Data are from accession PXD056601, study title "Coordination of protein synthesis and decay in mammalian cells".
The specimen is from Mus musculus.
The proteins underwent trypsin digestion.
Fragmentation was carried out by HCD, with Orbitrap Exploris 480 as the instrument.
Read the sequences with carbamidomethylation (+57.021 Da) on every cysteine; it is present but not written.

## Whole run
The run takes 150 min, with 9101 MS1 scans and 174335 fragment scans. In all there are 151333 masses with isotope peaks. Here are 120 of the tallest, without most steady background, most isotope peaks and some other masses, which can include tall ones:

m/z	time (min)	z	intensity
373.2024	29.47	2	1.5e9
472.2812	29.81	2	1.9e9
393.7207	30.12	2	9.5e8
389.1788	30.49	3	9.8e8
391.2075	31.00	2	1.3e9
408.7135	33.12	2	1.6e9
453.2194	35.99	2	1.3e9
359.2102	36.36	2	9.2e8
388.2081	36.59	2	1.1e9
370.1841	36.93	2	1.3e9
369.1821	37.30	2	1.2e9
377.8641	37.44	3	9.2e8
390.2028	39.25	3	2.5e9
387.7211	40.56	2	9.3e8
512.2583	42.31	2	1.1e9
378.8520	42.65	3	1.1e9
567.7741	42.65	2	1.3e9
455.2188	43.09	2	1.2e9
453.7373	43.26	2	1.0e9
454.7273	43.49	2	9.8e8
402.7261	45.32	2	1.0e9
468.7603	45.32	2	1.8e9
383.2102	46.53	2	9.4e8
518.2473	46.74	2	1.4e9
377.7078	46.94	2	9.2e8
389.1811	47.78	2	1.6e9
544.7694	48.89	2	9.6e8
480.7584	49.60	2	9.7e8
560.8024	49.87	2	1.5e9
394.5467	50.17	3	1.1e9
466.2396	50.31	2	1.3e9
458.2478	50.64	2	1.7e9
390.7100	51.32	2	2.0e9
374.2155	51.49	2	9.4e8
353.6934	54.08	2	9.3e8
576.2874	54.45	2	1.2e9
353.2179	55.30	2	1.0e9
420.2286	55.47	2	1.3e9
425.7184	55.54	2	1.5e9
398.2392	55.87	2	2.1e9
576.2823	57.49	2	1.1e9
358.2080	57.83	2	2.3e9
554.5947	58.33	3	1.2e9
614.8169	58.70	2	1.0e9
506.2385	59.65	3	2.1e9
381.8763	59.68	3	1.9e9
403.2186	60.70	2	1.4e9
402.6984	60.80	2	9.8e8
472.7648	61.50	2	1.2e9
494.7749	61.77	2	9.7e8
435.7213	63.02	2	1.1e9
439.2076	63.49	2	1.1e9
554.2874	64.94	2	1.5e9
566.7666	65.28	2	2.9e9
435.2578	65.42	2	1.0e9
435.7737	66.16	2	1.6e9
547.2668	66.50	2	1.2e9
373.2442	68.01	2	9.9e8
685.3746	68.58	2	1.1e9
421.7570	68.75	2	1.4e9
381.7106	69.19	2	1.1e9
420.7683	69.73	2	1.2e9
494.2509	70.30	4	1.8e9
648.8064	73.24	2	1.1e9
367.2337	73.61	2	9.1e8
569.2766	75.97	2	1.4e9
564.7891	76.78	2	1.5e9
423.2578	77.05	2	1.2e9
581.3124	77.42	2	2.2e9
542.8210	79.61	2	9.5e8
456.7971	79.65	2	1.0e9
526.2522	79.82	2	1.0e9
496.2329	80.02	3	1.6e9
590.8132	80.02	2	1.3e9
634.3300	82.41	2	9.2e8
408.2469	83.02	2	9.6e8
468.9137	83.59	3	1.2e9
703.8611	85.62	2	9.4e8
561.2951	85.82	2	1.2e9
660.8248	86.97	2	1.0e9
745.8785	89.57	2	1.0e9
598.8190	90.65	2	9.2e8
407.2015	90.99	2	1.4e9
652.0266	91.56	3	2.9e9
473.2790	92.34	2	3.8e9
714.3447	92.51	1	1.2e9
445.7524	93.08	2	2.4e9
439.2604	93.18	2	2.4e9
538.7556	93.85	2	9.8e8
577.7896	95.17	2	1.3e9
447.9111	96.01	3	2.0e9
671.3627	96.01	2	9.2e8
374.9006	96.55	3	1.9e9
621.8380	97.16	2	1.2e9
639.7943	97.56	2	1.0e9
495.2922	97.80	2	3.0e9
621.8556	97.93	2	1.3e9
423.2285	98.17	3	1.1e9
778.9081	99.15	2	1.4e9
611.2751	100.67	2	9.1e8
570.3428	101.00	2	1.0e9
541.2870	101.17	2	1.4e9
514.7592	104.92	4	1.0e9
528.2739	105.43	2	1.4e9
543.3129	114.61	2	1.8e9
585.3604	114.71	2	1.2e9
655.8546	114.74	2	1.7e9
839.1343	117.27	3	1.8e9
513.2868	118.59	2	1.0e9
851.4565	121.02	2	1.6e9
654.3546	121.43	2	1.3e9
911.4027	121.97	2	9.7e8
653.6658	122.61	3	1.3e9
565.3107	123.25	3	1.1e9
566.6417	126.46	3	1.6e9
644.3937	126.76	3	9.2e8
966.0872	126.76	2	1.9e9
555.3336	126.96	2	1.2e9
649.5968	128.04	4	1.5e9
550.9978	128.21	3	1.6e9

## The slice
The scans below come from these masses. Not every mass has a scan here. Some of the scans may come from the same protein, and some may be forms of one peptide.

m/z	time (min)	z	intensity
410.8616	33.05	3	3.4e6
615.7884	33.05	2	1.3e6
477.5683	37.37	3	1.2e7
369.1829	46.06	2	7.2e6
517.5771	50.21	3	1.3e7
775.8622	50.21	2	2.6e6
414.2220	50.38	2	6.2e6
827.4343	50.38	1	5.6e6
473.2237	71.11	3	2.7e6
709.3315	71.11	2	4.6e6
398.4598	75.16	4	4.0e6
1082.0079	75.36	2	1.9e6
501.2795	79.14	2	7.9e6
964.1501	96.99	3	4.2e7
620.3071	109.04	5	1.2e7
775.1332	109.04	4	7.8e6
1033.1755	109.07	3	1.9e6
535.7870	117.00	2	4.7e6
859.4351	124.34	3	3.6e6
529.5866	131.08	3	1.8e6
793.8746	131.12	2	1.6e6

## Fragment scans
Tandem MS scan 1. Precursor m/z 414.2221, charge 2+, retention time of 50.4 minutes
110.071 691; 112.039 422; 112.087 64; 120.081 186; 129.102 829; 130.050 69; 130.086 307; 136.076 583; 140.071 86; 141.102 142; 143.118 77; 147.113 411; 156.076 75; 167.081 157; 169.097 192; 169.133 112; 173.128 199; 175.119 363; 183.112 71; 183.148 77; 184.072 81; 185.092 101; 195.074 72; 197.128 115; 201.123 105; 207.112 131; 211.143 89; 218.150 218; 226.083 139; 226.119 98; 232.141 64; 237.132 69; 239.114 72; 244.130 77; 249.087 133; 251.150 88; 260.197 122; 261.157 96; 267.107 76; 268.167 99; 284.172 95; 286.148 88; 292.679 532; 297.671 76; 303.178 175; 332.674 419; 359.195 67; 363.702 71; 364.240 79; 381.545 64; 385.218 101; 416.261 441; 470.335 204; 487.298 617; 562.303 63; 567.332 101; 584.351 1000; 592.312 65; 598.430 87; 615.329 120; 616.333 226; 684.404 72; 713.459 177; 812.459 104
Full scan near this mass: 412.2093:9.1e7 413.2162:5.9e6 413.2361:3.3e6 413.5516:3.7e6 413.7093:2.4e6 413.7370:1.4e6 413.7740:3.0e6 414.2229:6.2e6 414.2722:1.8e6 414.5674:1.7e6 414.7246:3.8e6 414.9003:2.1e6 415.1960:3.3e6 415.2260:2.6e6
Suggested sequence: ENPAQIR, probability 0.90; ENPAIQR, probability 0.05
Labelled peaks (first sequence):
110.071 691 <?>; 112.039 422 <?>; 112.087 64 <imm(R-NH3)>; 120.081 186 <?>; 129.102 829 <?>; 130.050 69 <?>; 130.086 307 <?>; 136.076 583 <?>; 140.071 86 <?>; 141.102 142 <?>; 143.118 77 <?>; 147.113 411 <?>; 156.076 75 <?>; 167.081 157 <?>; 169.097 192 <?>; 169.133 112 <?>; 173.128 199 <?>; 175.119 363 <y1+>; 183.112 71 <?>; 183.148 77 <?>; 184.072 81 <?>; 185.092 101 <?>; 195.074 72 <?>; 197.128 115 <?>; 201.123 105 <?>; 207.112 131 <?>; 211.143 89 <?>; 218.150 218 <?>; 226.083 139 <b2-H2O+>; 226.119 98 <?>; 232.141 64 <?>; 237.132 69 <?>; 239.114 72 <?>; 244.130 77 <?>; 249.087 133 <?>; 251.150 88 <?>; 260.197 122 <?>; 261.157 96 <?>; 267.107 76 <?>; 268.167 99 <?>; 284.172 95 <?>; 286.148 88 <?>; 292.679 532 <y5++>; 297.671 76 <?>; 303.178 175 <?>; 332.674 419 <?>; 359.195 67 <?>; 363.702 71 <?>; 364.240 79 <?>; 381.545 64 <?>; 385.218 101 <?>; 416.261 441 <y3+>; 470.335 204 <?>; 487.298 617 <y4+>; 562.303 63 <?>; 567.332 101 <?>; 584.351 1000 <y5+>; 592.312 65 <?>; 598.430 87 <?>; 615.329 120 <?>; 616.333 226 <?>; 684.404 72 <?>; 713.459 177 <?>; 812.459 104 <?>

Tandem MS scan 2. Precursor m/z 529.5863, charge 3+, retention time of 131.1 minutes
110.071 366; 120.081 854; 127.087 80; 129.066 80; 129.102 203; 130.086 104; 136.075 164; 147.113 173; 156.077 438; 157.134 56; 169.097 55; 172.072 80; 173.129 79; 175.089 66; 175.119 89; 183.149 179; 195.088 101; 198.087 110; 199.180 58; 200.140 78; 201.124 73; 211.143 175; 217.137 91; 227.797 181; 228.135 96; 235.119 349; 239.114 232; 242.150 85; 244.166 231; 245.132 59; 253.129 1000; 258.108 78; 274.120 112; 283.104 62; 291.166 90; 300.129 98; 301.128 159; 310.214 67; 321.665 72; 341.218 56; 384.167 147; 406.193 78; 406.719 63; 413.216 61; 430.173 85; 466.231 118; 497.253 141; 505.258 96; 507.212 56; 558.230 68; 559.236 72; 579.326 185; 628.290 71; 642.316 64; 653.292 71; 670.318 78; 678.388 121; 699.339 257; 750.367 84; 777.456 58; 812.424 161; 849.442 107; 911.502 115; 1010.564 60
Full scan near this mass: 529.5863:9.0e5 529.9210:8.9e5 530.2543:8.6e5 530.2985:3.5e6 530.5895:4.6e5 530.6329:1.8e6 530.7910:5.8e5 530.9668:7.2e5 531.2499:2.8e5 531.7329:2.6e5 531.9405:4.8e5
Suggested sequence: GNQLQEFAAMLMPH, probability 0.99
Labelled peaks:
110.071 366 <imm(H)>; 120.081 854 <imm(F)>; 127.087 80 <?>; 129.066 80 <?>; 129.102 203 <?>; 130.086 104 <?>; 136.075 164 <?>; 147.113 173 <?>; 156.077 438 <y1+>; 157.134 56 <?>; 169.097 55 <?>; 172.072 80 <b2+>; 173.129 79 <?>; 175.089 66 <?>; 175.119 89 <?>; 183.149 179 <?>; 195.088 101 <?>; 198.087 110 <?>; 199.180 58 <?>; 200.140 78 <?>; 201.124 73 <?>; 211.143 175 <?>; 217.137 91 <int ML-CO>; 227.797 181 <?>; 228.135 96 <?>; 235.119 349 <y2-H2O+>; 239.114 232 <?>; 242.150 85 <int QL>; 244.166 231 <?>; 245.132 59 <int ML>; 253.129 1000 <y2+>; 258.108 78 <int QE>; 274.120 112 <int AAM>; 283.104 62 <b3-NH3+>; 291.166 90 <?>; 300.129 98 <b3+>; 301.128 159 <?>; 310.214 67 <?>; 321.665 72 <?>; 341.218 56 <?>; 384.167 147 <y3+>; 406.193 78 <?>; 406.719 63 <?>; 413.216 61 <b4+>; 430.173 85 <?>; 466.231 118 <?>; 497.253 141 <y4+>; 505.258 96 <?>; 507.212 56 <?>; 558.230 68 <?>; 559.236 72 <?>; 579.326 185 <?>; 628.290 71 <y5+>; 642.316 64 <a6+>; 653.292 71 <b6-NH3+>; 670.318 78 <b6+>; 678.388 121 <?>; 699.339 257 <y6+>; 750.367 84 <?>; 777.456 58 <?>; 812.424 161 <?>; 849.442 107 <?>; 911.502 115 <?>; 1010.564 60 <?>

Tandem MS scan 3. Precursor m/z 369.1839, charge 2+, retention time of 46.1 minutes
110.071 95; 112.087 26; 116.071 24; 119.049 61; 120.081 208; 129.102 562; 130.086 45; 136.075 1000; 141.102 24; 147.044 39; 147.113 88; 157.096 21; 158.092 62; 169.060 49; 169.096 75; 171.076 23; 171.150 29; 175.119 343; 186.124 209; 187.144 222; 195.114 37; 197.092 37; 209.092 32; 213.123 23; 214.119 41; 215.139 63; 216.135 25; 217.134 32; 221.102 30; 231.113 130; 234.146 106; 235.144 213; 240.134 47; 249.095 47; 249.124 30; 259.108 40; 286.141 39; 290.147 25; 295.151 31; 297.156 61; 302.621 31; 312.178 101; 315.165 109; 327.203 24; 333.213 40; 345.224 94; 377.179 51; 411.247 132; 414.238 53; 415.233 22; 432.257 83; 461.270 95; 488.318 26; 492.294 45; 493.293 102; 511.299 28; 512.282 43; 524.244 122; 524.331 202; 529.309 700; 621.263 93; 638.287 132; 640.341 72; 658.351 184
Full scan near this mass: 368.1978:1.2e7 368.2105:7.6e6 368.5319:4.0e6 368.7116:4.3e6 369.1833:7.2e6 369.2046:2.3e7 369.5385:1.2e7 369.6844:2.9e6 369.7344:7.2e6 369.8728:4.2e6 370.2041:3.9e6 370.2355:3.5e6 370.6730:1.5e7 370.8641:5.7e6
Suggested sequence: VGGYADR, probability 0.99
Labelled peaks:
110.071 95 <?>; 112.087 26 <imm(R-NH3)>; 116.071 24 <?>; 119.049 61 <?>; 120.081 208 <?>; 129.102 562 <a2+>; 130.086 45 <?>; 136.075 1000 <imm(Y)>; 141.102 24 <?>; 147.044 39 <?>; 147.113 88 <?>; 157.096 21 <b2+>; 158.092 62 <y1-NH3+>; 169.060 49 <?>; 169.096 75 <?>; 171.076 23 <?>; 171.150 29 <?>; 175.119 343 <y1+>; 186.124 209 <a3+>; 187.144 222 <?>; 195.114 37 <?>; 197.092 37 <?>; 209.092 32 <?>; 213.123 23 <?>; 214.119 41 <b3+>; 215.139 63 <?>; 216.135 25 <?>; 217.134 32 <?>; 221.102 30 <?>; 231.113 130 <?>; 234.146 106 <?>; 235.144 213 <?>; 240.134 47 <?>; 249.095 47 <?>; 249.124 30 <?>; 259.108 40 <?>; 286.141 39 <?>; 290.147 25 <y2+>; 295.151 31 <?>; 297.156 61 <?>; 302.621 31 <?>; 312.178 101 <?>; 315.165 109 <?>; 327.203 24 <?>; 333.213 40 <?>; 345.224 94 <?>; 377.179 51 <b4+>; 411.247 132 <?>; 414.238 53 <?>; 415.233 22 <?>; 432.257 83 <?>; 461.270 95 <?>; 488.318 26 <?>; 492.294 45 <?>; 493.293 102 <?>; 511.299 28 <?>; 512.282 43 <?>; 524.244 122 <y4+>; 524.331 202 <?>; 529.309 700 <?>; 621.263 93 <y6-NH3+>; 638.287 132 <y6+>; 640.341 72 <?>; 658.351 184 <?>
Probable co-eluting peptide: YVGKEPSGLR, 3+, precursor 369.20. Ions: y3+ 345.224, y4+ 432.257, y5+ 529.309, y6+ 658.351

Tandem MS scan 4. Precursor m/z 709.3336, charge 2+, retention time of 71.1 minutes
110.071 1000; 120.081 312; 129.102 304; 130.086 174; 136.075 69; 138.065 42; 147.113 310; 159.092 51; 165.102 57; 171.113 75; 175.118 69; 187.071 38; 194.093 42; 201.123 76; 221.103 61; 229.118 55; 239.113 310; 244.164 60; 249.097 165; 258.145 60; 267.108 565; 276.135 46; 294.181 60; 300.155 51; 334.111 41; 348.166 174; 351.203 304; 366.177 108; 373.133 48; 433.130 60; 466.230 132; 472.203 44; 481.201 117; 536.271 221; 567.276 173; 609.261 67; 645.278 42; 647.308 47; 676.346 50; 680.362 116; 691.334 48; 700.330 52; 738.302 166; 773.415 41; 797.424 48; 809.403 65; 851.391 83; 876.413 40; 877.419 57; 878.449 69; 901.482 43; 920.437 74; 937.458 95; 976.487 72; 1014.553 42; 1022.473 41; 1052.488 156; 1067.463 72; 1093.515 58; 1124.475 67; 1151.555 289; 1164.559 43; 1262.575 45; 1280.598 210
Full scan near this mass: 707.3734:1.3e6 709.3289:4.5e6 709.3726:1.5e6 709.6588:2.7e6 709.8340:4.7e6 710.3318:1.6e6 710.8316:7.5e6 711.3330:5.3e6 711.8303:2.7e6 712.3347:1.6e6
Suggested sequence: HEVDQELTDGFK, probability 0.99
Labelled peaks:
110.071 1000 <imm(H)>; 120.081 312 <imm(F)>; 129.102 304 <y1-H2O+>; 130.086 174 <y1-NH3+>; 136.075 69 <?>; 138.065 42 <?>; 147.113 310 <y1+>; 159.092 51 <?>; 165.102 57 <?>; 171.113 75 <?>; 175.118 69 <?>; 187.071 38 <?>; 194.093 42 <?>; 201.123 76 <int EV-CO>; 221.103 61 <?>; 229.118 55 <int EV>; 239.113 310 <a2+>; 244.164 60 <?>; 249.097 165 <b2-H2O+>; 258.145 60 <?>; 267.108 565 <b2+>; 276.135 46 <?>; 294.181 60 <y2+>; 300.155 51 <?>; 334.111 41 <?>; 348.166 174 <b3-H2O+>; 351.203 304 <y3+>; 366.177 108 <b3+>; 373.133 48 <int DQE>; 433.130 60 <?>; 466.230 132 <y4+>; 472.203 44 <int EVDQ>; 481.201 117 <b4+>; 536.271 221 <?>; 567.276 173 <y5+>; 609.261 67 <b5+>; 645.278 42 <?>; 647.308 47 <?>; 676.346 50 <?>; 680.362 116 <y6+>; 691.334 48 <?>; 700.330 52 <precursor-H2O++>; 738.302 166 <b6+>; 773.415 41 <?>; 797.424 48 <?>; 809.403 65 <y7+>; 851.391 83 <b7+>; 876.413 40 <?>; 877.419 57 <?>; 878.449 69 <?>; 901.482 43 <?>; 920.437 74 <y8-NH3+>; 937.458 95 <y8+>; 976.487 72 <?>; 1014.553 42 <?>; 1022.473 41 <?>; 1052.488 156 <y9+>; 1067.463 72 <b9+>; 1093.515 58 <?>; 1124.475 67 <b10+>; 1151.555 289 <y10+>; 1164.559 43 <?>; 1262.575 45 <?>; 1280.598 210 <y11+>

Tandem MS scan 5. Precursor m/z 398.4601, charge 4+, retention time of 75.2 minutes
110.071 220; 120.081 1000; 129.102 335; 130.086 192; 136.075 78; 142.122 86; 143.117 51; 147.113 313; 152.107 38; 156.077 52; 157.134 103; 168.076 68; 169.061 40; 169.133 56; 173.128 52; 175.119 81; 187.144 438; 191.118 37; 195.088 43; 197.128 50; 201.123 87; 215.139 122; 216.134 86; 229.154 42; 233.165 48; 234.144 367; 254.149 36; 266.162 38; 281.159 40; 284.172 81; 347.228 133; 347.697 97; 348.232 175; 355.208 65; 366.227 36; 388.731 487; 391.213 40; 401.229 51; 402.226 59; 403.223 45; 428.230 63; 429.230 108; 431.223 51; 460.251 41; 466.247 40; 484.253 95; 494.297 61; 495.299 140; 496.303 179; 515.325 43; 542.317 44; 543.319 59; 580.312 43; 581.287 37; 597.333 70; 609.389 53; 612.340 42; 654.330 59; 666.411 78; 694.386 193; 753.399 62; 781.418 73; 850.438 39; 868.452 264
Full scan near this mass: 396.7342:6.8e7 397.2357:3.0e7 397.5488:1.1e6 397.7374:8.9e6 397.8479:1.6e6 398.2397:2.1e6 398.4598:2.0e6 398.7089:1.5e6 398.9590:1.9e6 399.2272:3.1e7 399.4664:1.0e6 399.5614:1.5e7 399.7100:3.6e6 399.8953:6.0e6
Suggested sequence: AISCVGHLVGHLGDR, probability 0.90
Labelled peaks:
110.071 220 <imm(H)>; 120.081 1000 <?>; 129.102 335 <?>; 130.086 192 <?>; 136.075 78 <?>; 142.122 86 <?>; 143.117 51 <?>; 147.113 313 <?>; 152.107 38 <?>; 156.077 52 <?>; 157.134 103 <a2+>; 168.076 68 <?>; 169.061 40 <?>; 169.133 56 <?>; 173.128 52 <?>; 175.119 81 <y1+>; 187.144 438 <?>; 191.118 37 <?>; 195.088 43 <?>; 197.128 50 <?>; 201.123 87 <?>; 215.139 122 <?>; 216.134 86 <?>; 229.154 42 <?>; 233.165 48 <?>; 234.144 367 <?>; 254.149 36 <b3-H2O+>; 266.162 38 <?>; 281.159 40 <?>; 284.172 81 <?>; 347.228 133 <?>; 347.697 97 <?>; 348.232 175 <?>; 355.208 65 <?>; 366.227 36 <?>; 388.731 487 <?>; 391.213 40 <?>; 401.229 51 <?>; 402.226 59 <?>; 403.223 45 <?>; 428.230 63 <?>; 429.230 108 <?>; 431.223 51 <?>; 460.251 41 <y4+>; 466.247 40 <?>; 484.253 95 <?>; 494.297 61 <?>; 495.299 140 <?>; 496.303 179 <?>; 515.325 43 <?>; 542.317 44 <?>; 543.319 59 <?>; 580.312 43 <?>; 581.287 37 <?>; 597.333 70 <?>; 609.389 53 <?>; 612.340 42 <?>; 654.330 59 <y6+>; 666.411 78 <?>; 694.386 193 <?>; 753.399 62 <y7+>; 781.418 73 <?>; 850.438 39 <?>; 868.452 264 <?>
Probable co-eluting peptide: LTISSPLEAHK, 3+, precursor 399.23. Ions: y1+ 147.113, b2+ 215.139, y2+ 284.172, y3+ 355.208, y4+ 484.253, y5+ 597.333, y6+ 694.386, y7+ 781.418, y8+ 868.452

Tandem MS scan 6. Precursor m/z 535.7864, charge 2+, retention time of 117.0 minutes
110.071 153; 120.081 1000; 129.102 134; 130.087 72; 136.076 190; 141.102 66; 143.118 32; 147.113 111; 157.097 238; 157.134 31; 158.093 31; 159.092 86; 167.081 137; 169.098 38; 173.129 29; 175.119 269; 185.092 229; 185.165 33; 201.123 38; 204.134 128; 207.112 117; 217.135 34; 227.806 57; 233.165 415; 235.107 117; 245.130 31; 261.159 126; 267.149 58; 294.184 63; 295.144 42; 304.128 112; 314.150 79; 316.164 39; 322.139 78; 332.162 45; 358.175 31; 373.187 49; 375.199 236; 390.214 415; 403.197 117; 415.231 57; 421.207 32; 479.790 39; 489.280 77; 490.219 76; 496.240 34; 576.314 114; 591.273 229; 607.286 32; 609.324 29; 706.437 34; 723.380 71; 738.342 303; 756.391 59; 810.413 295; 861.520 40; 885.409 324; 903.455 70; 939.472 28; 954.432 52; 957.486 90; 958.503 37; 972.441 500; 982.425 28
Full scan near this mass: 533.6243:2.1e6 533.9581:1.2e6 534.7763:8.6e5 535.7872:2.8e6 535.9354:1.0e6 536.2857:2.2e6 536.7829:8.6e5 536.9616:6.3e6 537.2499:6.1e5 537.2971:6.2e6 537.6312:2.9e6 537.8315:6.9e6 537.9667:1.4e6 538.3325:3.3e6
Suggested sequence: IFSFSVWGK, probability 0.99
Labelled peaks:
110.071 153 <?>; 120.081 1000 <imm(F)>; 129.102 134 <y1-H2O+>; 130.087 72 <y1-NH3+>; 136.076 190 <?>; 141.102 66 <?>; 143.118 32 <?>; 147.113 111 <y1+>; 157.097 238 <?>; 157.134 31 <?>; 158.093 31 <?>; 159.092 86 <imm(W)>; 167.081 137 <?>; 169.098 38 <?>; 173.129 29 <?>; 175.119 269 <?>; 185.092 229 <?>; 185.165 33 <?>; 201.123 38 <?>; 204.134 128 <y2+>; 207.112 117 <?>; 217.135 34 <?>; 227.806 57 <?>; 233.165 415 <a2+>; 235.107 117 <?>; 245.130 31 <?>; 261.159 126 <b2+>; 267.149 58 <?>; 294.184 63 <?>; 295.144 42 <?>; 304.128 112 <int SFS-H2O>; 314.150 79 <?>; 316.164 39 <?>; 322.139 78 <int SFS>; 332.162 45 <?>; 358.175 31 <?>; 373.187 49 <y3-NH3+>; 375.199 236 <?>; 390.214 415 <y3+>; 403.197 117 <?>; 415.231 57 <?>; 421.207 32 <int SFSV>; 479.790 39 <?>; 489.280 77 <y4+>; 490.219 76 <?>; 496.240 34 <?>; 576.314 114 <y5+>; 591.273 229 <?>; 607.286 32 <?>; 609.324 29 <?>; 706.437 34 <?>; 723.380 71 <y6+>; 738.342 303 <?>; 756.391 59 <?>; 810.413 295 <y7+>; 861.520 40 <?>; 885.409 324 <?>; 903.455 70 <?>; 939.472 28 <y8-H2O+>; 954.432 52 <?>; 957.486 90 <y8+>; 958.503 37 <?>; 972.441 500 <?>; 982.425 28 <?>

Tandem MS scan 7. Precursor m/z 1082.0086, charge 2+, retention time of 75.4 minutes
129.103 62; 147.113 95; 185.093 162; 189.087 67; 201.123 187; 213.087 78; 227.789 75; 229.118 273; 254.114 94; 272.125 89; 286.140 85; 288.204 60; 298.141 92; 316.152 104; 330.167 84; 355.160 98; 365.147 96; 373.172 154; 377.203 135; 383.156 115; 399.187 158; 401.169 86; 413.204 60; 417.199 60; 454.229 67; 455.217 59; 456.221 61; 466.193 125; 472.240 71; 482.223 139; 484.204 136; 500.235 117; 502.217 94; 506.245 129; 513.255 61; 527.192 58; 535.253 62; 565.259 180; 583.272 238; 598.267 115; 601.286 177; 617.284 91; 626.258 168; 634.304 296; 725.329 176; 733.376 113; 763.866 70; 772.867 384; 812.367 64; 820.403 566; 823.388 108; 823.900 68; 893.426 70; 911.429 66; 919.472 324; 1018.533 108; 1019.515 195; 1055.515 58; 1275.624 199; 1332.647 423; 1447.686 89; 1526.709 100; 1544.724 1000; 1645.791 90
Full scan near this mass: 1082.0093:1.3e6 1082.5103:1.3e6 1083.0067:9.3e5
Suggested sequence: VESTTTPDGPCVVSVQETEK, probability 0.99
Labelled peaks:
129.103 62 <y1-H2O+>; 147.113 95 <y1+>; 185.093 162 <int PD-CO>; 189.087 67 <int ST>; 201.123 187 <a2+>; 213.087 78 <int PD>; 227.789 75 <?>; 229.118 273 <b2+>; 254.114 94 <?>; 272.125 89 <?>; 286.140 85 <?>; 288.204 60 <?>; 298.141 92 <b3-H2O+>; 316.152 104 <b3+>; 330.167 84 <?>; 355.160 98 <?>; 365.147 96 <?>; 373.172 154 <?>; 377.203 135 <y3+>; 383.156 115 <?>; 399.187 158 <b4-H2O+>; 401.169 86 <?>; 413.204 60 <?>; 417.199 60 <b4+>; 454.229 67 <?>; 455.217 59 <?>; 456.221 61 <?>; 466.193 125 <?>; 472.240 71 <?>; 482.223 139 <?>; 484.204 136 <?>; 500.235 117 <b5-H2O+>; 502.217 94 <?>; 506.245 129 <y4+>; 513.255 61 <?>; 527.192 58 <int PDGPC>; 535.253 62 <?>; 565.259 180 <?>; 583.272 238 <?>; 598.267 115 <?>; 601.286 177 <b6-H2O+>; 617.284 91 <y5-NH3+>; 626.258 168 <int PDGPCV>; 634.304 296 <y5+>; 725.329 176 <?>; 733.376 113 <y6+>; 763.866 70 <y14-H2O++>; 772.867 384 <y14++>; 812.367 64 <?>; 820.403 566 <y7+>; 823.388 108 <y15++>; 823.900 68 <?>; 893.426 70 <?>; 911.429 66 <?>; 919.472 324 <y8+>; 1018.533 108 <y9+>; 1019.515 195 <?>; 1055.515 58 <?>; 1275.624 199 <y11+>; 1332.647 423 <y12+>; 1447.686 89 <y13+>; 1526.709 100 <y14-H2O+>; 1544.724 1000 <y14+>; 1645.791 90 <y15+>

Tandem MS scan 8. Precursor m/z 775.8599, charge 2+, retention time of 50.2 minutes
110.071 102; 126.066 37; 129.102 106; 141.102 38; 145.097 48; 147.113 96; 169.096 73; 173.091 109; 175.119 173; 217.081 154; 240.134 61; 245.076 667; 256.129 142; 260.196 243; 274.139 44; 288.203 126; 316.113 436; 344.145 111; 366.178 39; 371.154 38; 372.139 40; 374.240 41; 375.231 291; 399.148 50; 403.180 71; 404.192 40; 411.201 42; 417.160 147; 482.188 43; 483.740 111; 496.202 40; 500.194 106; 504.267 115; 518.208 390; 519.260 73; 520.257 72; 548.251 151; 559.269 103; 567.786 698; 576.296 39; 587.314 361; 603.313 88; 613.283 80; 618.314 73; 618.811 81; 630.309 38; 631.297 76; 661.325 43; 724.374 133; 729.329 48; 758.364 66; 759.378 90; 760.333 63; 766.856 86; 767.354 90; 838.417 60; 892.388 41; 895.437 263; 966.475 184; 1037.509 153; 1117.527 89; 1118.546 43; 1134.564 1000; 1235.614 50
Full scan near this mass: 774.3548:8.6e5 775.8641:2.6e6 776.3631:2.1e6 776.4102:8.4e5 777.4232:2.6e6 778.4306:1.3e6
Suggested sequence: DEATPAAGNHPDSLR, probability 0.99
Labelled peaks:
110.071 102 <imm(H)>; 126.066 37 <?>; 129.102 106 <?>; 141.102 38 <int PA-CO>; 145.097 48 <int AT-CO>; 147.113 96 <?>; 169.096 73 <int PA>; 173.091 109 <int AT>; 175.119 173 <y1+>; 217.081 154 <a2+>; 240.134 61 <int PAA>; 245.076 667 <b2+>; 256.129 142 <?>; 260.196 243 <?>; 274.139 44 <?>; 288.203 126 <y2+>; 316.113 436 <b3+>; 344.145 111 <?>; 366.178 39 <?>; 371.154 38 <?>; 372.139 40 <?>; 374.240 41 <?>; 375.231 291 <y3+>; 399.148 50 <b4-H2O+>; 403.180 71 <?>; 404.192 40 <?>; 411.201 42 <y7-NH3++>; 417.160 147 <b4+>; 482.188 43 <?>; 483.740 111 <y9++>; 496.202 40 <b5-H2O+>; 500.194 106 <?>; 504.267 115 <?>; 518.208 390 <?>; 519.260 73 <y10++>; 520.257 72 <?>; 548.251 151 <?>; 559.269 103 <y11-NH3++>; 567.786 698 <y11++>; 576.296 39 <?>; 587.314 361 <y5+>; 603.313 88 <?>; 613.283 80 <?>; 618.314 73 <y12++>; 618.811 81 <y12++ isotope>; 630.309 38 <?>; 631.297 76 <?>; 661.325 43 <?>; 724.374 133 <y6+>; 729.329 48 <?>; 758.364 66 <?>; 759.378 90 <?>; 760.333 63 <?>; 766.856 86 <precursor-H2O++>; 767.354 90 <precursor-NH3++>; 838.417 60 <y7+>; 892.388 41 <?>; 895.437 263 <y8+>; 966.475 184 <y9+>; 1037.509 153 <y10+>; 1117.527 89 <y11-NH3+>; 1118.546 43 <?>; 1134.564 1000 <y11+>; 1235.614 50 <y12+>

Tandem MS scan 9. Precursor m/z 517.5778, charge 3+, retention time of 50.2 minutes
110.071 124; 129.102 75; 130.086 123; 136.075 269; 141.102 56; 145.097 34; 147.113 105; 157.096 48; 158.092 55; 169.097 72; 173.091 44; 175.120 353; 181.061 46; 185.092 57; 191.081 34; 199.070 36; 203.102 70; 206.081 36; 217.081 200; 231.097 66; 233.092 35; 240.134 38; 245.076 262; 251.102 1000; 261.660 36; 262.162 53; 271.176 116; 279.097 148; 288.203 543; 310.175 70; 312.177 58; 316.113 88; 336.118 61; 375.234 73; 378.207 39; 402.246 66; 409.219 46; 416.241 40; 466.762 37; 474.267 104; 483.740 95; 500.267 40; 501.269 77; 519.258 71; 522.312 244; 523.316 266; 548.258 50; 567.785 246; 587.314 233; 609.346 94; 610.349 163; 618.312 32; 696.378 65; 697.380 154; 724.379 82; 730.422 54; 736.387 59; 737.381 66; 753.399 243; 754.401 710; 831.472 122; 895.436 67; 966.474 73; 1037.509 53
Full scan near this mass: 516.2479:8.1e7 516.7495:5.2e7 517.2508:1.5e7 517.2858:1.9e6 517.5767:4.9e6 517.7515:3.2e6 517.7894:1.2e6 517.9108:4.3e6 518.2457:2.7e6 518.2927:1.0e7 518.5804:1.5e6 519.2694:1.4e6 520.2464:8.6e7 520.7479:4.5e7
The same neutral mass as scan 8, at another charge and at about the same time. The peaks in common include that scan's y6+, y8+, y9+, y9++, y10+, y10++, y11++ and y12++.
Suggested sequence: DEATPAAGNHPDSLR, probability 0.99
Labelled peaks:
110.071 124 <imm(H)>; 129.102 75 <?>; 130.086 123 <?>; 136.075 269 <?>; 141.102 56 <?>; 145.097 34 <?>; 147.113 105 <?>; 157.096 48 <?>; 158.092 55 <y1-NH3+>; 169.097 72 <?>; 173.091 44 <?>; 175.120 353 <y1+>; 181.061 46 <?>; 185.092 57 <?>; 191.081 34 <?>; 199.070 36 <?>; 203.102 70 <?>; 206.081 36 <?>; 217.081 200 <a2+>; 231.097 66 <?>; 233.092 35 <?>; 240.134 38 <int PAA>; 245.076 262 <b2+>; 251.102 1000 <?>; 261.660 36 <?>; 262.162 53 <?>; 271.176 116 <y2-NH3+>; 279.097 148 <?>; 288.203 543 <y2+>; 310.175 70 <?>; 312.177 58 <?>; 316.113 88 <b3+>; 336.118 61 <?>; 375.234 73 <y3+>; 378.207 39 <?>; 402.246 66 <?>; 409.219 46 <?>; 416.241 40 <?>; 466.762 37 <?>; 474.267 104 <?>; 483.740 95 <y9++>; 500.267 40 <?>; 501.269 77 <?>; 519.258 71 <y10++>; 522.312 244 <?>; 523.316 266 <?>; 548.258 50 <int PAAGNH>; 567.785 246 <y11++>; 587.314 233 <y5+>; 609.346 94 <?>; 610.349 163 <?>; 618.312 32 <y12++>; 696.378 65 <?>; 697.380 154 <?>; 724.379 82 <y6+>; 730.422 54 <?>; 736.387 59 <?>; 737.381 66 <?>; 753.399 243 <?>; 754.401 710 <?>; 831.472 122 <?>; 895.436 67 <y8+>; 966.474 73 <y9+>; 1037.509 53 <y10+>
Probable co-eluting peptide: DYGSSPLHR, 2+, precursor 516.25. Ions: b2+ 279.097, y2+ 312.177, b3+ 336.118, y4+ 522.312, y5+ 609.346, y6+ 696.378, y7+ 753.399

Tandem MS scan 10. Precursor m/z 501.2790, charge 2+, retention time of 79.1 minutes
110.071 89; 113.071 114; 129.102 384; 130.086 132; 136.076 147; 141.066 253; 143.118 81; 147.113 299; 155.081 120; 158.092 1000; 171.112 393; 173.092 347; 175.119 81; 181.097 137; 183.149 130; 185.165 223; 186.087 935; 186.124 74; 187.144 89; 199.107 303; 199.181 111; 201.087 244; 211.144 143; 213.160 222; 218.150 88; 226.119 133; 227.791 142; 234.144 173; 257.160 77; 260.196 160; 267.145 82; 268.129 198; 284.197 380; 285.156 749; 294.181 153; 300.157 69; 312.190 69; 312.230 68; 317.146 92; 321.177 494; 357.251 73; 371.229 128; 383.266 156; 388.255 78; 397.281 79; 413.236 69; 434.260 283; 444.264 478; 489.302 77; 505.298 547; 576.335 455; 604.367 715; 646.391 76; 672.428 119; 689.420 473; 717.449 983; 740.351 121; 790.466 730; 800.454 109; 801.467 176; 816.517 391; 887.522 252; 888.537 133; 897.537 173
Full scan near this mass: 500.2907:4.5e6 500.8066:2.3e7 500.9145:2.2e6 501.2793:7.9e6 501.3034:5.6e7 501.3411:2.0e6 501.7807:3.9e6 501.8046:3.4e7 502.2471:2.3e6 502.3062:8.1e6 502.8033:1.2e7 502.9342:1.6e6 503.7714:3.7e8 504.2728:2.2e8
Suggested sequence: AEEAVELLK, probability 0.90
Labelled peaks:
110.071 89 <?>; 113.071 114 <?>; 129.102 384 <y1-H2O+>; 130.086 132 <y1-NH3+>; 136.076 147 <?>; 141.066 253 <?>; 143.118 81 <?>; 147.113 299 <y1+>; 155.081 120 <?>; 158.092 1000 <?>; 171.112 393 <?>; 173.092 347 <a2+>; 175.119 81 <?>; 181.097 137 <?>; 183.149 130 <?>; 185.165 223 <?>; 186.087 935 <?>; 186.124 74 <?>; 187.144 89 <?>; 199.107 303 <?>; 199.181 111 <?>; 201.087 244 <b2+>; 211.144 143 <?>; 213.160 222 <?>; 218.150 88 <?>; 226.119 133 <?>; 227.791 142 <?>; 234.144 173 <?>; 257.160 77 <?>; 260.196 160 <y2+>; 267.145 82 <?>; 268.129 198 <?>; 284.197 380 <?>; 285.156 749 <?>; 294.181 153 <?>; 300.157 69 <?>; 312.190 69 <?>; 312.230 68 <?>; 317.146 92 <?>; 321.177 494 <?>; 357.251 73 <?>; 371.229 128 <?>; 383.266 156 <?>; 388.255 78 <?>; 397.281 79 <?>; 413.236 69 <?>; 434.260 283 <?>; 444.264 478 <?>; 489.302 77 <?>; 505.298 547 <?>; 576.335 455 <?>; 604.367 715 <?>; 646.391 76 <?>; 672.428 119 <y6+>; 689.420 473 <?>; 717.449 983 <?>; 740.351 121 <?>; 790.466 730 <?>; 800.454 109 <?>; 801.467 176 <y7+>; 816.517 391 <?>; 887.522 252 <?>; 888.537 133 <?>; 897.537 173 <?>
Probable co-eluting peptide: NAVIVALSSK, 2+, precursor 501.30. Ions: b2+ 186.087, y2+ 234.144, b3+ 285.156, y3+ 321.177, y4+ 434.260, y5+ 505.298, y6+ 604.367, y7+ 717.449, y8+ 816.517

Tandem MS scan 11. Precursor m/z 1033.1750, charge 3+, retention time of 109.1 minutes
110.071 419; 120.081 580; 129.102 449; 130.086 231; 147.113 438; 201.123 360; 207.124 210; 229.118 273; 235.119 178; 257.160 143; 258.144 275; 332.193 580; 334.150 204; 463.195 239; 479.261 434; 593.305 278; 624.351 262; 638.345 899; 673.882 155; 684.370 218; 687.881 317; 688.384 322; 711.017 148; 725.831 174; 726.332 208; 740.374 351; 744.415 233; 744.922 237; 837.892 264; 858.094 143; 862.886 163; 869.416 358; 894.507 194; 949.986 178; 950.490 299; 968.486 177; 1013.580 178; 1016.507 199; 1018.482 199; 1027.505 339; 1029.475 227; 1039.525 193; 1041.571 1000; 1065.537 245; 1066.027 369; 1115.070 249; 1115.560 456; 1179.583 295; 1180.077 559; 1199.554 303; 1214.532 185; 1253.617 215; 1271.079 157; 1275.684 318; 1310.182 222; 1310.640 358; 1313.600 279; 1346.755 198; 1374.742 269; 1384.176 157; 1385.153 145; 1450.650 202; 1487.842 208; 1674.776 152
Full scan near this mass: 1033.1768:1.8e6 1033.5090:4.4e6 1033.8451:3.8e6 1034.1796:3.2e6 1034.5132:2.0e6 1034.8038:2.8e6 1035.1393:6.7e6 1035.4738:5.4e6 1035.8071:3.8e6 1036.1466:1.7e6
Suggested sequence: EVLADRPLFPHVLCHNCAVEFNFGQK, probability 0.99
Labelled peaks:
110.071 419 <imm(H)>; 120.081 580 <imm(F)>; 129.102 449 <y1-H2O+>; 130.086 231 <y1-NH3+>; 147.113 438 <y1+>; 201.123 360 <a2+>; 207.124 210 <int PH-CO>; 229.118 273 <b2+>; 235.119 178 <int PH>; 257.160 143 <y2-H2O+>; 258.144 275 <y2-NH3+>; 332.193 580 <y3+>; 334.150 204 <?>; 463.195 239 <?>; 479.261 434 <y4+>; 593.305 278 <y5+>; 624.351 262 <?>; 638.345 899 <b11++>; 673.882 155 <?>; 684.370 218 <b6+>; 687.881 317 <b12++>; 688.384 322 <b12++ isotope>; 711.017 148 <?>; 725.831 174 <y12++>; 726.332 208 <y12++ isotope>; 740.374 351 <y6+>; 744.415 233 <b13++>; 744.922 237 <b13++ isotope>; 837.892 264 <?>; 858.094 143 <?>; 862.886 163 <?>; 869.416 358 <y7+>; 894.507 194 <b8+>; 949.986 178 <b16++>; 950.490 299 <b16++ isotope>; 968.486 177 <y8+>; 1013.580 178 <a9+>; 1016.507 199 <?>; 1018.482 199 <?>; 1027.505 339 <precursor-NH3+++>; 1029.475 227 <?>; 1039.525 193 <y9+>; 1041.571 1000 <b9+>; 1065.537 245 <b18++>; 1066.027 369 <?>; 1115.070 249 <b19++>; 1115.560 456 <?>; 1179.583 295 <b20++>; 1180.077 559 <b20++ isotope>; 1199.554 303 <y10+>; 1214.532 185 <?>; 1253.617 215 <?>; 1271.079 157 <?>; 1275.684 318 <b11+>; 1310.182 222 <?>; 1310.640 358 <?>; 1313.600 279 <y11+>; 1346.755 198 <a12+>; 1374.742 269 <b12+>; 1384.176 157 <?>; 1385.153 145 <?>; 1450.650 202 <y12+>; 1487.842 208 <b13+>; 1674.776 152 <?>

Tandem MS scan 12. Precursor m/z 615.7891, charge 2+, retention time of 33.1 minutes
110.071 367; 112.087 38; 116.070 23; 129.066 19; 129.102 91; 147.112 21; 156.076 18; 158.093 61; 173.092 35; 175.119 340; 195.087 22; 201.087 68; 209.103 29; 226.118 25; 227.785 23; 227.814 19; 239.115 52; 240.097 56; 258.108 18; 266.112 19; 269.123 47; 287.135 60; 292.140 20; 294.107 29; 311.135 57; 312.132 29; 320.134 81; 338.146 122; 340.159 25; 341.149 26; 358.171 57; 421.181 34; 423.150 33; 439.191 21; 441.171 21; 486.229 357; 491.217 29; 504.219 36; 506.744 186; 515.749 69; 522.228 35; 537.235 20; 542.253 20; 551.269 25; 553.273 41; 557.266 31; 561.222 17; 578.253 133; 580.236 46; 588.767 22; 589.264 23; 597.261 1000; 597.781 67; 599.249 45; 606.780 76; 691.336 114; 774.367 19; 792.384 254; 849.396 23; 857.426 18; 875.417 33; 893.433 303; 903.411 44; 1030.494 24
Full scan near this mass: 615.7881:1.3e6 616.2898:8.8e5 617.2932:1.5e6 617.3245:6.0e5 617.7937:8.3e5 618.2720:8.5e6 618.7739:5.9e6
Suggested sequence: EAHTTISSNDR, probability 0.99
Labelled peaks:
110.071 367 <imm(H)>; 112.087 38 <imm(R-NH3)>; 116.070 23 <?>; 129.066 19 <?>; 129.102 91 <?>; 147.112 21 <?>; 156.076 18 <?>; 158.093 61 <y1-NH3+>; 173.092 35 <a2+>; 175.119 340 <y1+>; 195.087 22 <?>; 201.087 68 <b2+>; 209.103 29 <int AH>; 226.118 25 <?>; 227.785 23 <?>; 227.814 19 <?>; 239.115 52 <int HT>; 240.097 56 <?>; 258.108 18 <?>; 266.112 19 <?>; 269.123 47 <?>; 287.135 60 <?>; 292.140 20 <?>; 294.107 29 <?>; 311.135 57 <?>; 312.132 29 <?>; 320.134 81 <b3-H2O+>; 338.146 122 <b3+>; 340.159 25 <int HTT>; 341.149 26 <?>; 358.171 57 <?>; 421.181 34 <b4-H2O+>; 423.150 33 <?>; 439.191 21 <b4+>; 441.171 21 <?>; 486.229 357 <?>; 491.217 29 <y4+>; 504.219 36 <?>; 506.744 186 <y9-H2O++>; 515.749 69 <y9++>; 522.228 35 <b5-H2O+>; 537.235 20 <?>; 542.253 20 <?>; 551.269 25 <y10++>; 553.273 41 <?>; 557.266 31 <?>; 561.222 17 <y5-NH3+>; 578.253 133 <y5+>; 580.236 46 <?>; 588.767 22 <?>; 589.264 23 <?>; 597.261 1000 <?>; 597.781 67 <?>; 599.249 45 <?>; 606.780 76 <precursor-H2O++>; 691.336 114 <y6+>; 774.367 19 <y7-H2O+>; 792.384 254 <y7+>; 849.396 23 <?>; 857.426 18 <?>; 875.417 33 <y8-H2O+>; 893.433 303 <y8+>; 903.411 44 <?>; 1030.494 24 <y9+>

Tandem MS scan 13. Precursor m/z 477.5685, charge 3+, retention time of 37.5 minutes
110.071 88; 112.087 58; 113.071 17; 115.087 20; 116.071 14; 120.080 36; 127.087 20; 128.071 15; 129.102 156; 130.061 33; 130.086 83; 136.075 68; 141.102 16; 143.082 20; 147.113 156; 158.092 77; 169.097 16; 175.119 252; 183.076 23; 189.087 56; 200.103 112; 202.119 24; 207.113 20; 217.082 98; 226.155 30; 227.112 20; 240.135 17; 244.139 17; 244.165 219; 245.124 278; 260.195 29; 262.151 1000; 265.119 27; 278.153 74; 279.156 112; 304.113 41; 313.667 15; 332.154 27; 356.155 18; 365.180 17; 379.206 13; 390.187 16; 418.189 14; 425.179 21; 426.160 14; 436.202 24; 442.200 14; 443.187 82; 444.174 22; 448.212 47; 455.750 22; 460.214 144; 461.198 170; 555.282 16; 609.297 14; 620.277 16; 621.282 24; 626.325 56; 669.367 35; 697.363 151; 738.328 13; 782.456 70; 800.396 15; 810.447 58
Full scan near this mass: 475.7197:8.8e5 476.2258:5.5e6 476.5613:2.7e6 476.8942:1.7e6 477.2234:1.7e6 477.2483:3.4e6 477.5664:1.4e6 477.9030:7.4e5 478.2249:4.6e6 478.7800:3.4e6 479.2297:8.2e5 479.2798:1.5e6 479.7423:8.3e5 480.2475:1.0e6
Suggested sequence: unassigned

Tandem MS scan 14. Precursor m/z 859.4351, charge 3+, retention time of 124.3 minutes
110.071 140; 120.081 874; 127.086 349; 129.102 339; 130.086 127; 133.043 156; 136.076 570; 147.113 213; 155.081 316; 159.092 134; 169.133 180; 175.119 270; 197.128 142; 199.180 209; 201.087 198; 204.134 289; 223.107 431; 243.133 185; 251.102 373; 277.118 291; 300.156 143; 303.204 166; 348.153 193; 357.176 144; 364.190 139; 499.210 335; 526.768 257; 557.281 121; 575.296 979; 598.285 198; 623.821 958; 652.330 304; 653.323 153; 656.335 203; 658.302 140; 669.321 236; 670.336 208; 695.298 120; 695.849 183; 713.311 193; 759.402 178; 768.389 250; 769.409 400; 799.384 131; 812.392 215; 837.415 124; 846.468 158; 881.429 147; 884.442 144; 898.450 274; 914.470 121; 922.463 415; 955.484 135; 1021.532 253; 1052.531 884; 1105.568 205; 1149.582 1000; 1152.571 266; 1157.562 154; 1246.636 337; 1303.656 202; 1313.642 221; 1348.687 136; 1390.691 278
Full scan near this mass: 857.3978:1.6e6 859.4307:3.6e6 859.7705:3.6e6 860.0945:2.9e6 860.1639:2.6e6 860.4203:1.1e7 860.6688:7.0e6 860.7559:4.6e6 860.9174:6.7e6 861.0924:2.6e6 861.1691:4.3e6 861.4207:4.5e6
Suggested sequence: EALENIEVPVGCLMVYNNEVVGK, probability 0.90
Labelled peaks:
110.071 140 <?>; 120.081 874 <?>; 127.086 349 <?>; 129.102 339 <y1-H2O+>; 130.086 127 <y1-NH3+>; 133.043 156 <imm(C(cam))>; 136.076 570 <imm(Y)>; 147.113 213 <y1+>; 155.081 316 <?>; 159.092 134 <?>; 169.133 180 <?>; 175.119 270 <?>; 197.128 142 <?>; 199.180 209 <?>; 201.087 198 <b2+>; 204.134 289 <y2+>; 223.107 431 <?>; 243.133 185 <?>; 251.102 373 <?>; 277.118 291 <?>; 300.156 143 <?>; 303.204 166 <y3+>; 348.153 193 <?>; 357.176 144 <int LEN>; 364.190 139 <?>; 499.210 335 <?>; 526.768 257 <?>; 557.281 121 <?>; 575.296 979 <?>; 598.285 198 <?>; 623.821 958 <?>; 652.330 304 <b6-H2O+>; 653.323 153 <?>; 656.335 203 <?>; 658.302 140 <int PVGCLM>; 669.321 236 <?>; 670.336 208 <b6+>; 695.298 120 <?>; 695.849 183 <?>; 713.311 193 <?>; 759.402 178 <y7+>; 768.389 250 <?>; 769.409 400 <?>; 799.384 131 <b7+>; 812.392 215 <?>; 837.415 124 <?>; 846.468 158 <?>; 881.429 147 <b8-NH3+>; 884.442 144 <?>; 898.450 274 <b8+>; 914.470 121 <?>; 922.463 415 <y8+>; 955.484 135 <?>; 1021.532 253 <y9+>; 1052.531 884 <?>; 1105.568 205 <?>; 1149.582 1000 <?>; 1152.571 266 <y10+>; 1157.562 154 <?>; 1246.636 337 <?>; 1303.656 202 <?>; 1313.642 221 <?>; 1348.687 136 <?>; 1390.691 278 <?>

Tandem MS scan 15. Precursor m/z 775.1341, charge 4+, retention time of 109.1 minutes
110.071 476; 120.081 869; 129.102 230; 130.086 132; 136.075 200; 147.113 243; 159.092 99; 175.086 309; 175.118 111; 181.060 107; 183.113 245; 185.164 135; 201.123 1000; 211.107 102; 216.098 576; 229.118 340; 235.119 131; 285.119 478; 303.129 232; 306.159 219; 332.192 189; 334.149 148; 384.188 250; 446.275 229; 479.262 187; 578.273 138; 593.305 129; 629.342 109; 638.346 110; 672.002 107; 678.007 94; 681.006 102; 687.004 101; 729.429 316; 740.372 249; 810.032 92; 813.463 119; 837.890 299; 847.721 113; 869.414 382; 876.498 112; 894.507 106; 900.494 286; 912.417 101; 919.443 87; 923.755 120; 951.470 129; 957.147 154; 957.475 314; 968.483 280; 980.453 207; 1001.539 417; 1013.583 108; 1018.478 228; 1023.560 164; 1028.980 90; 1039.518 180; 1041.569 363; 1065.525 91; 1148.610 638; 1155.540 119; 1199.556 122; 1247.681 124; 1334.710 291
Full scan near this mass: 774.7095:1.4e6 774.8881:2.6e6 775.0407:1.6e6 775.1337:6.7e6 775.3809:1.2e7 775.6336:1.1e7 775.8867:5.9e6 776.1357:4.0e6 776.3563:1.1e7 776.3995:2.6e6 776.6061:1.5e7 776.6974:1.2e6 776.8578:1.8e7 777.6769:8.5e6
The same neutral mass as scan 11, in a different charge state and at about the same time. Recurring here: that scan's y3+, y4+, y5+, y6+, y7+, y8+, y9+ and y10+.
Suggested sequence: EVLADRPLFPHVLCHNCAVEFNFGQK, probability 0.99
Labelled peaks:
110.071 476 <imm(H)>; 120.081 869 <imm(F)>; 129.102 230 <y1-H2O+>; 130.086 132 <y1-NH3+>; 136.075 200 <?>; 147.113 243 <y1+>; 159.092 99 <?>; 175.086 309 <?>; 175.118 111 <?>; 181.060 107 <?>; 183.113 245 <?>; 185.164 135 <?>; 201.123 1000 <a2+>; 211.107 102 <b2-H2O+>; 216.098 576 <?>; 229.118 340 <b2+>; 235.119 131 <int PH>; 285.119 478 <?>; 303.129 232 <?>; 306.159 219 <?>; 332.192 189 <y3+>; 334.149 148 <?>; 384.188 250 <?>; 446.275 229 <?>; 479.262 187 <y4+>; 578.273 138 <?>; 593.305 129 <y5+>; 629.342 109 <b11-H2O++>; 638.346 110 <b11++>; 672.002 107 <?>; 678.007 94 <?>; 681.006 102 <?>; 687.004 101 <b17+++>; 729.429 316 <?>; 740.372 249 <y6+>; 810.032 92 <?>; 813.463 119 <?>; 837.890 299 <?>; 847.721 113 <?>; 869.414 382 <y7+>; 876.498 112 <b8-H2O+>; 894.507 106 <b8+>; 900.494 286 <?>; 912.417 101 <?>; 919.443 87 <y23+++>; 923.755 120 <?>; 951.470 129 <?>; 957.147 154 <y24+++>; 957.475 314 <y24+++ isotope>; 968.483 280 <y8+>; 980.453 207 <y16++>; 1001.539 417 <?>; 1013.583 108 <a9+>; 1018.478 228 <?>; 1023.560 164 <b9-H2O+>; 1028.980 90 <y17++>; 1039.518 180 <y9+>; 1041.569 363 <b9+>; 1065.525 91 <b18++>; 1148.610 638 <?>; 1155.540 119 <?>; 1199.556 122 <y10+>; 1247.681 124 <?>; 1334.710 291 <?>

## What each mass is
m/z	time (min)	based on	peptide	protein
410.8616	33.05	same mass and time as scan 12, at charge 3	EAHTTISSNDR	Erap1
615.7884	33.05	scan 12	EAHTTISSNDR	Erap1
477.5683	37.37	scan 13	unassigned	-
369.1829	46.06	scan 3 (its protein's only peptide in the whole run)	VGGYADR	Uncharacterized protein (Q8CC48) (rests on one peptide)
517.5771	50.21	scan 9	DEATPAAGNHPDSLR	Tor1aip1
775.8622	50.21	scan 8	DEATPAAGNHPDSLR	Tor1aip1
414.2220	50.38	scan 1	ENPAQIR	Erap1
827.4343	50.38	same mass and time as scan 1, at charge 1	ENPAQIR	Erap1
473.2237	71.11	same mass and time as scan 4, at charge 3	HEVDQELTDGFK	Tor1aip1
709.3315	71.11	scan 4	HEVDQELTDGFK	Tor1aip1
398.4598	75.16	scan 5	AISCVGHLVGHLGDR	Cand2
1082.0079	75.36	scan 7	VESTTTPDGPCVVSVQETEK	Adat2
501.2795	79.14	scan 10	AEEAVELLK	Adat2
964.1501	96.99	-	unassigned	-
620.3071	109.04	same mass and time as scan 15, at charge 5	EVLADRPLFPHVLCHNCAVEFNFGQK	Hnrnpu
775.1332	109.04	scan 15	EVLADRPLFPHVLCHNCAVEFNFGQK	Hnrnpu
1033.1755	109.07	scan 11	EVLADRPLFPHVLCHNCAVEFNFGQK	Hnrnpu
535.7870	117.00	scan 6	IFSFSVWGK	Bcap29
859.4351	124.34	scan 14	EALENIEVPVGCLMVYNNEVVGK	Adat2
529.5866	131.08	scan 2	GNQLQEFAAMLMPH	Cops4
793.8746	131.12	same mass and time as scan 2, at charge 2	GNQLQEFAAMLMPH	Cops4

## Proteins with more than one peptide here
- Scans 1 and 12: 2 peptides of Endoplasmic reticulum aminopeptidase 1 (Erap1, Q9EQH2). These scans cover residues 413-419 and 615-625 of its 930 residues.
- Scans 4, 8 and 9: 2 peptides of Torsin-1A-interacting protein 1 (Tor1aip1, Q921T2). These scans cover residues 260-274 and 471-482 of its 595 residues.
- Scans 7, 10 and 14: 3 peptides of tRNA-specific adenosine deaminase 2 (Adat2, Q6P6J0). These scans cover residues 5-24, 35-57 and 160-168 of its 191 residues.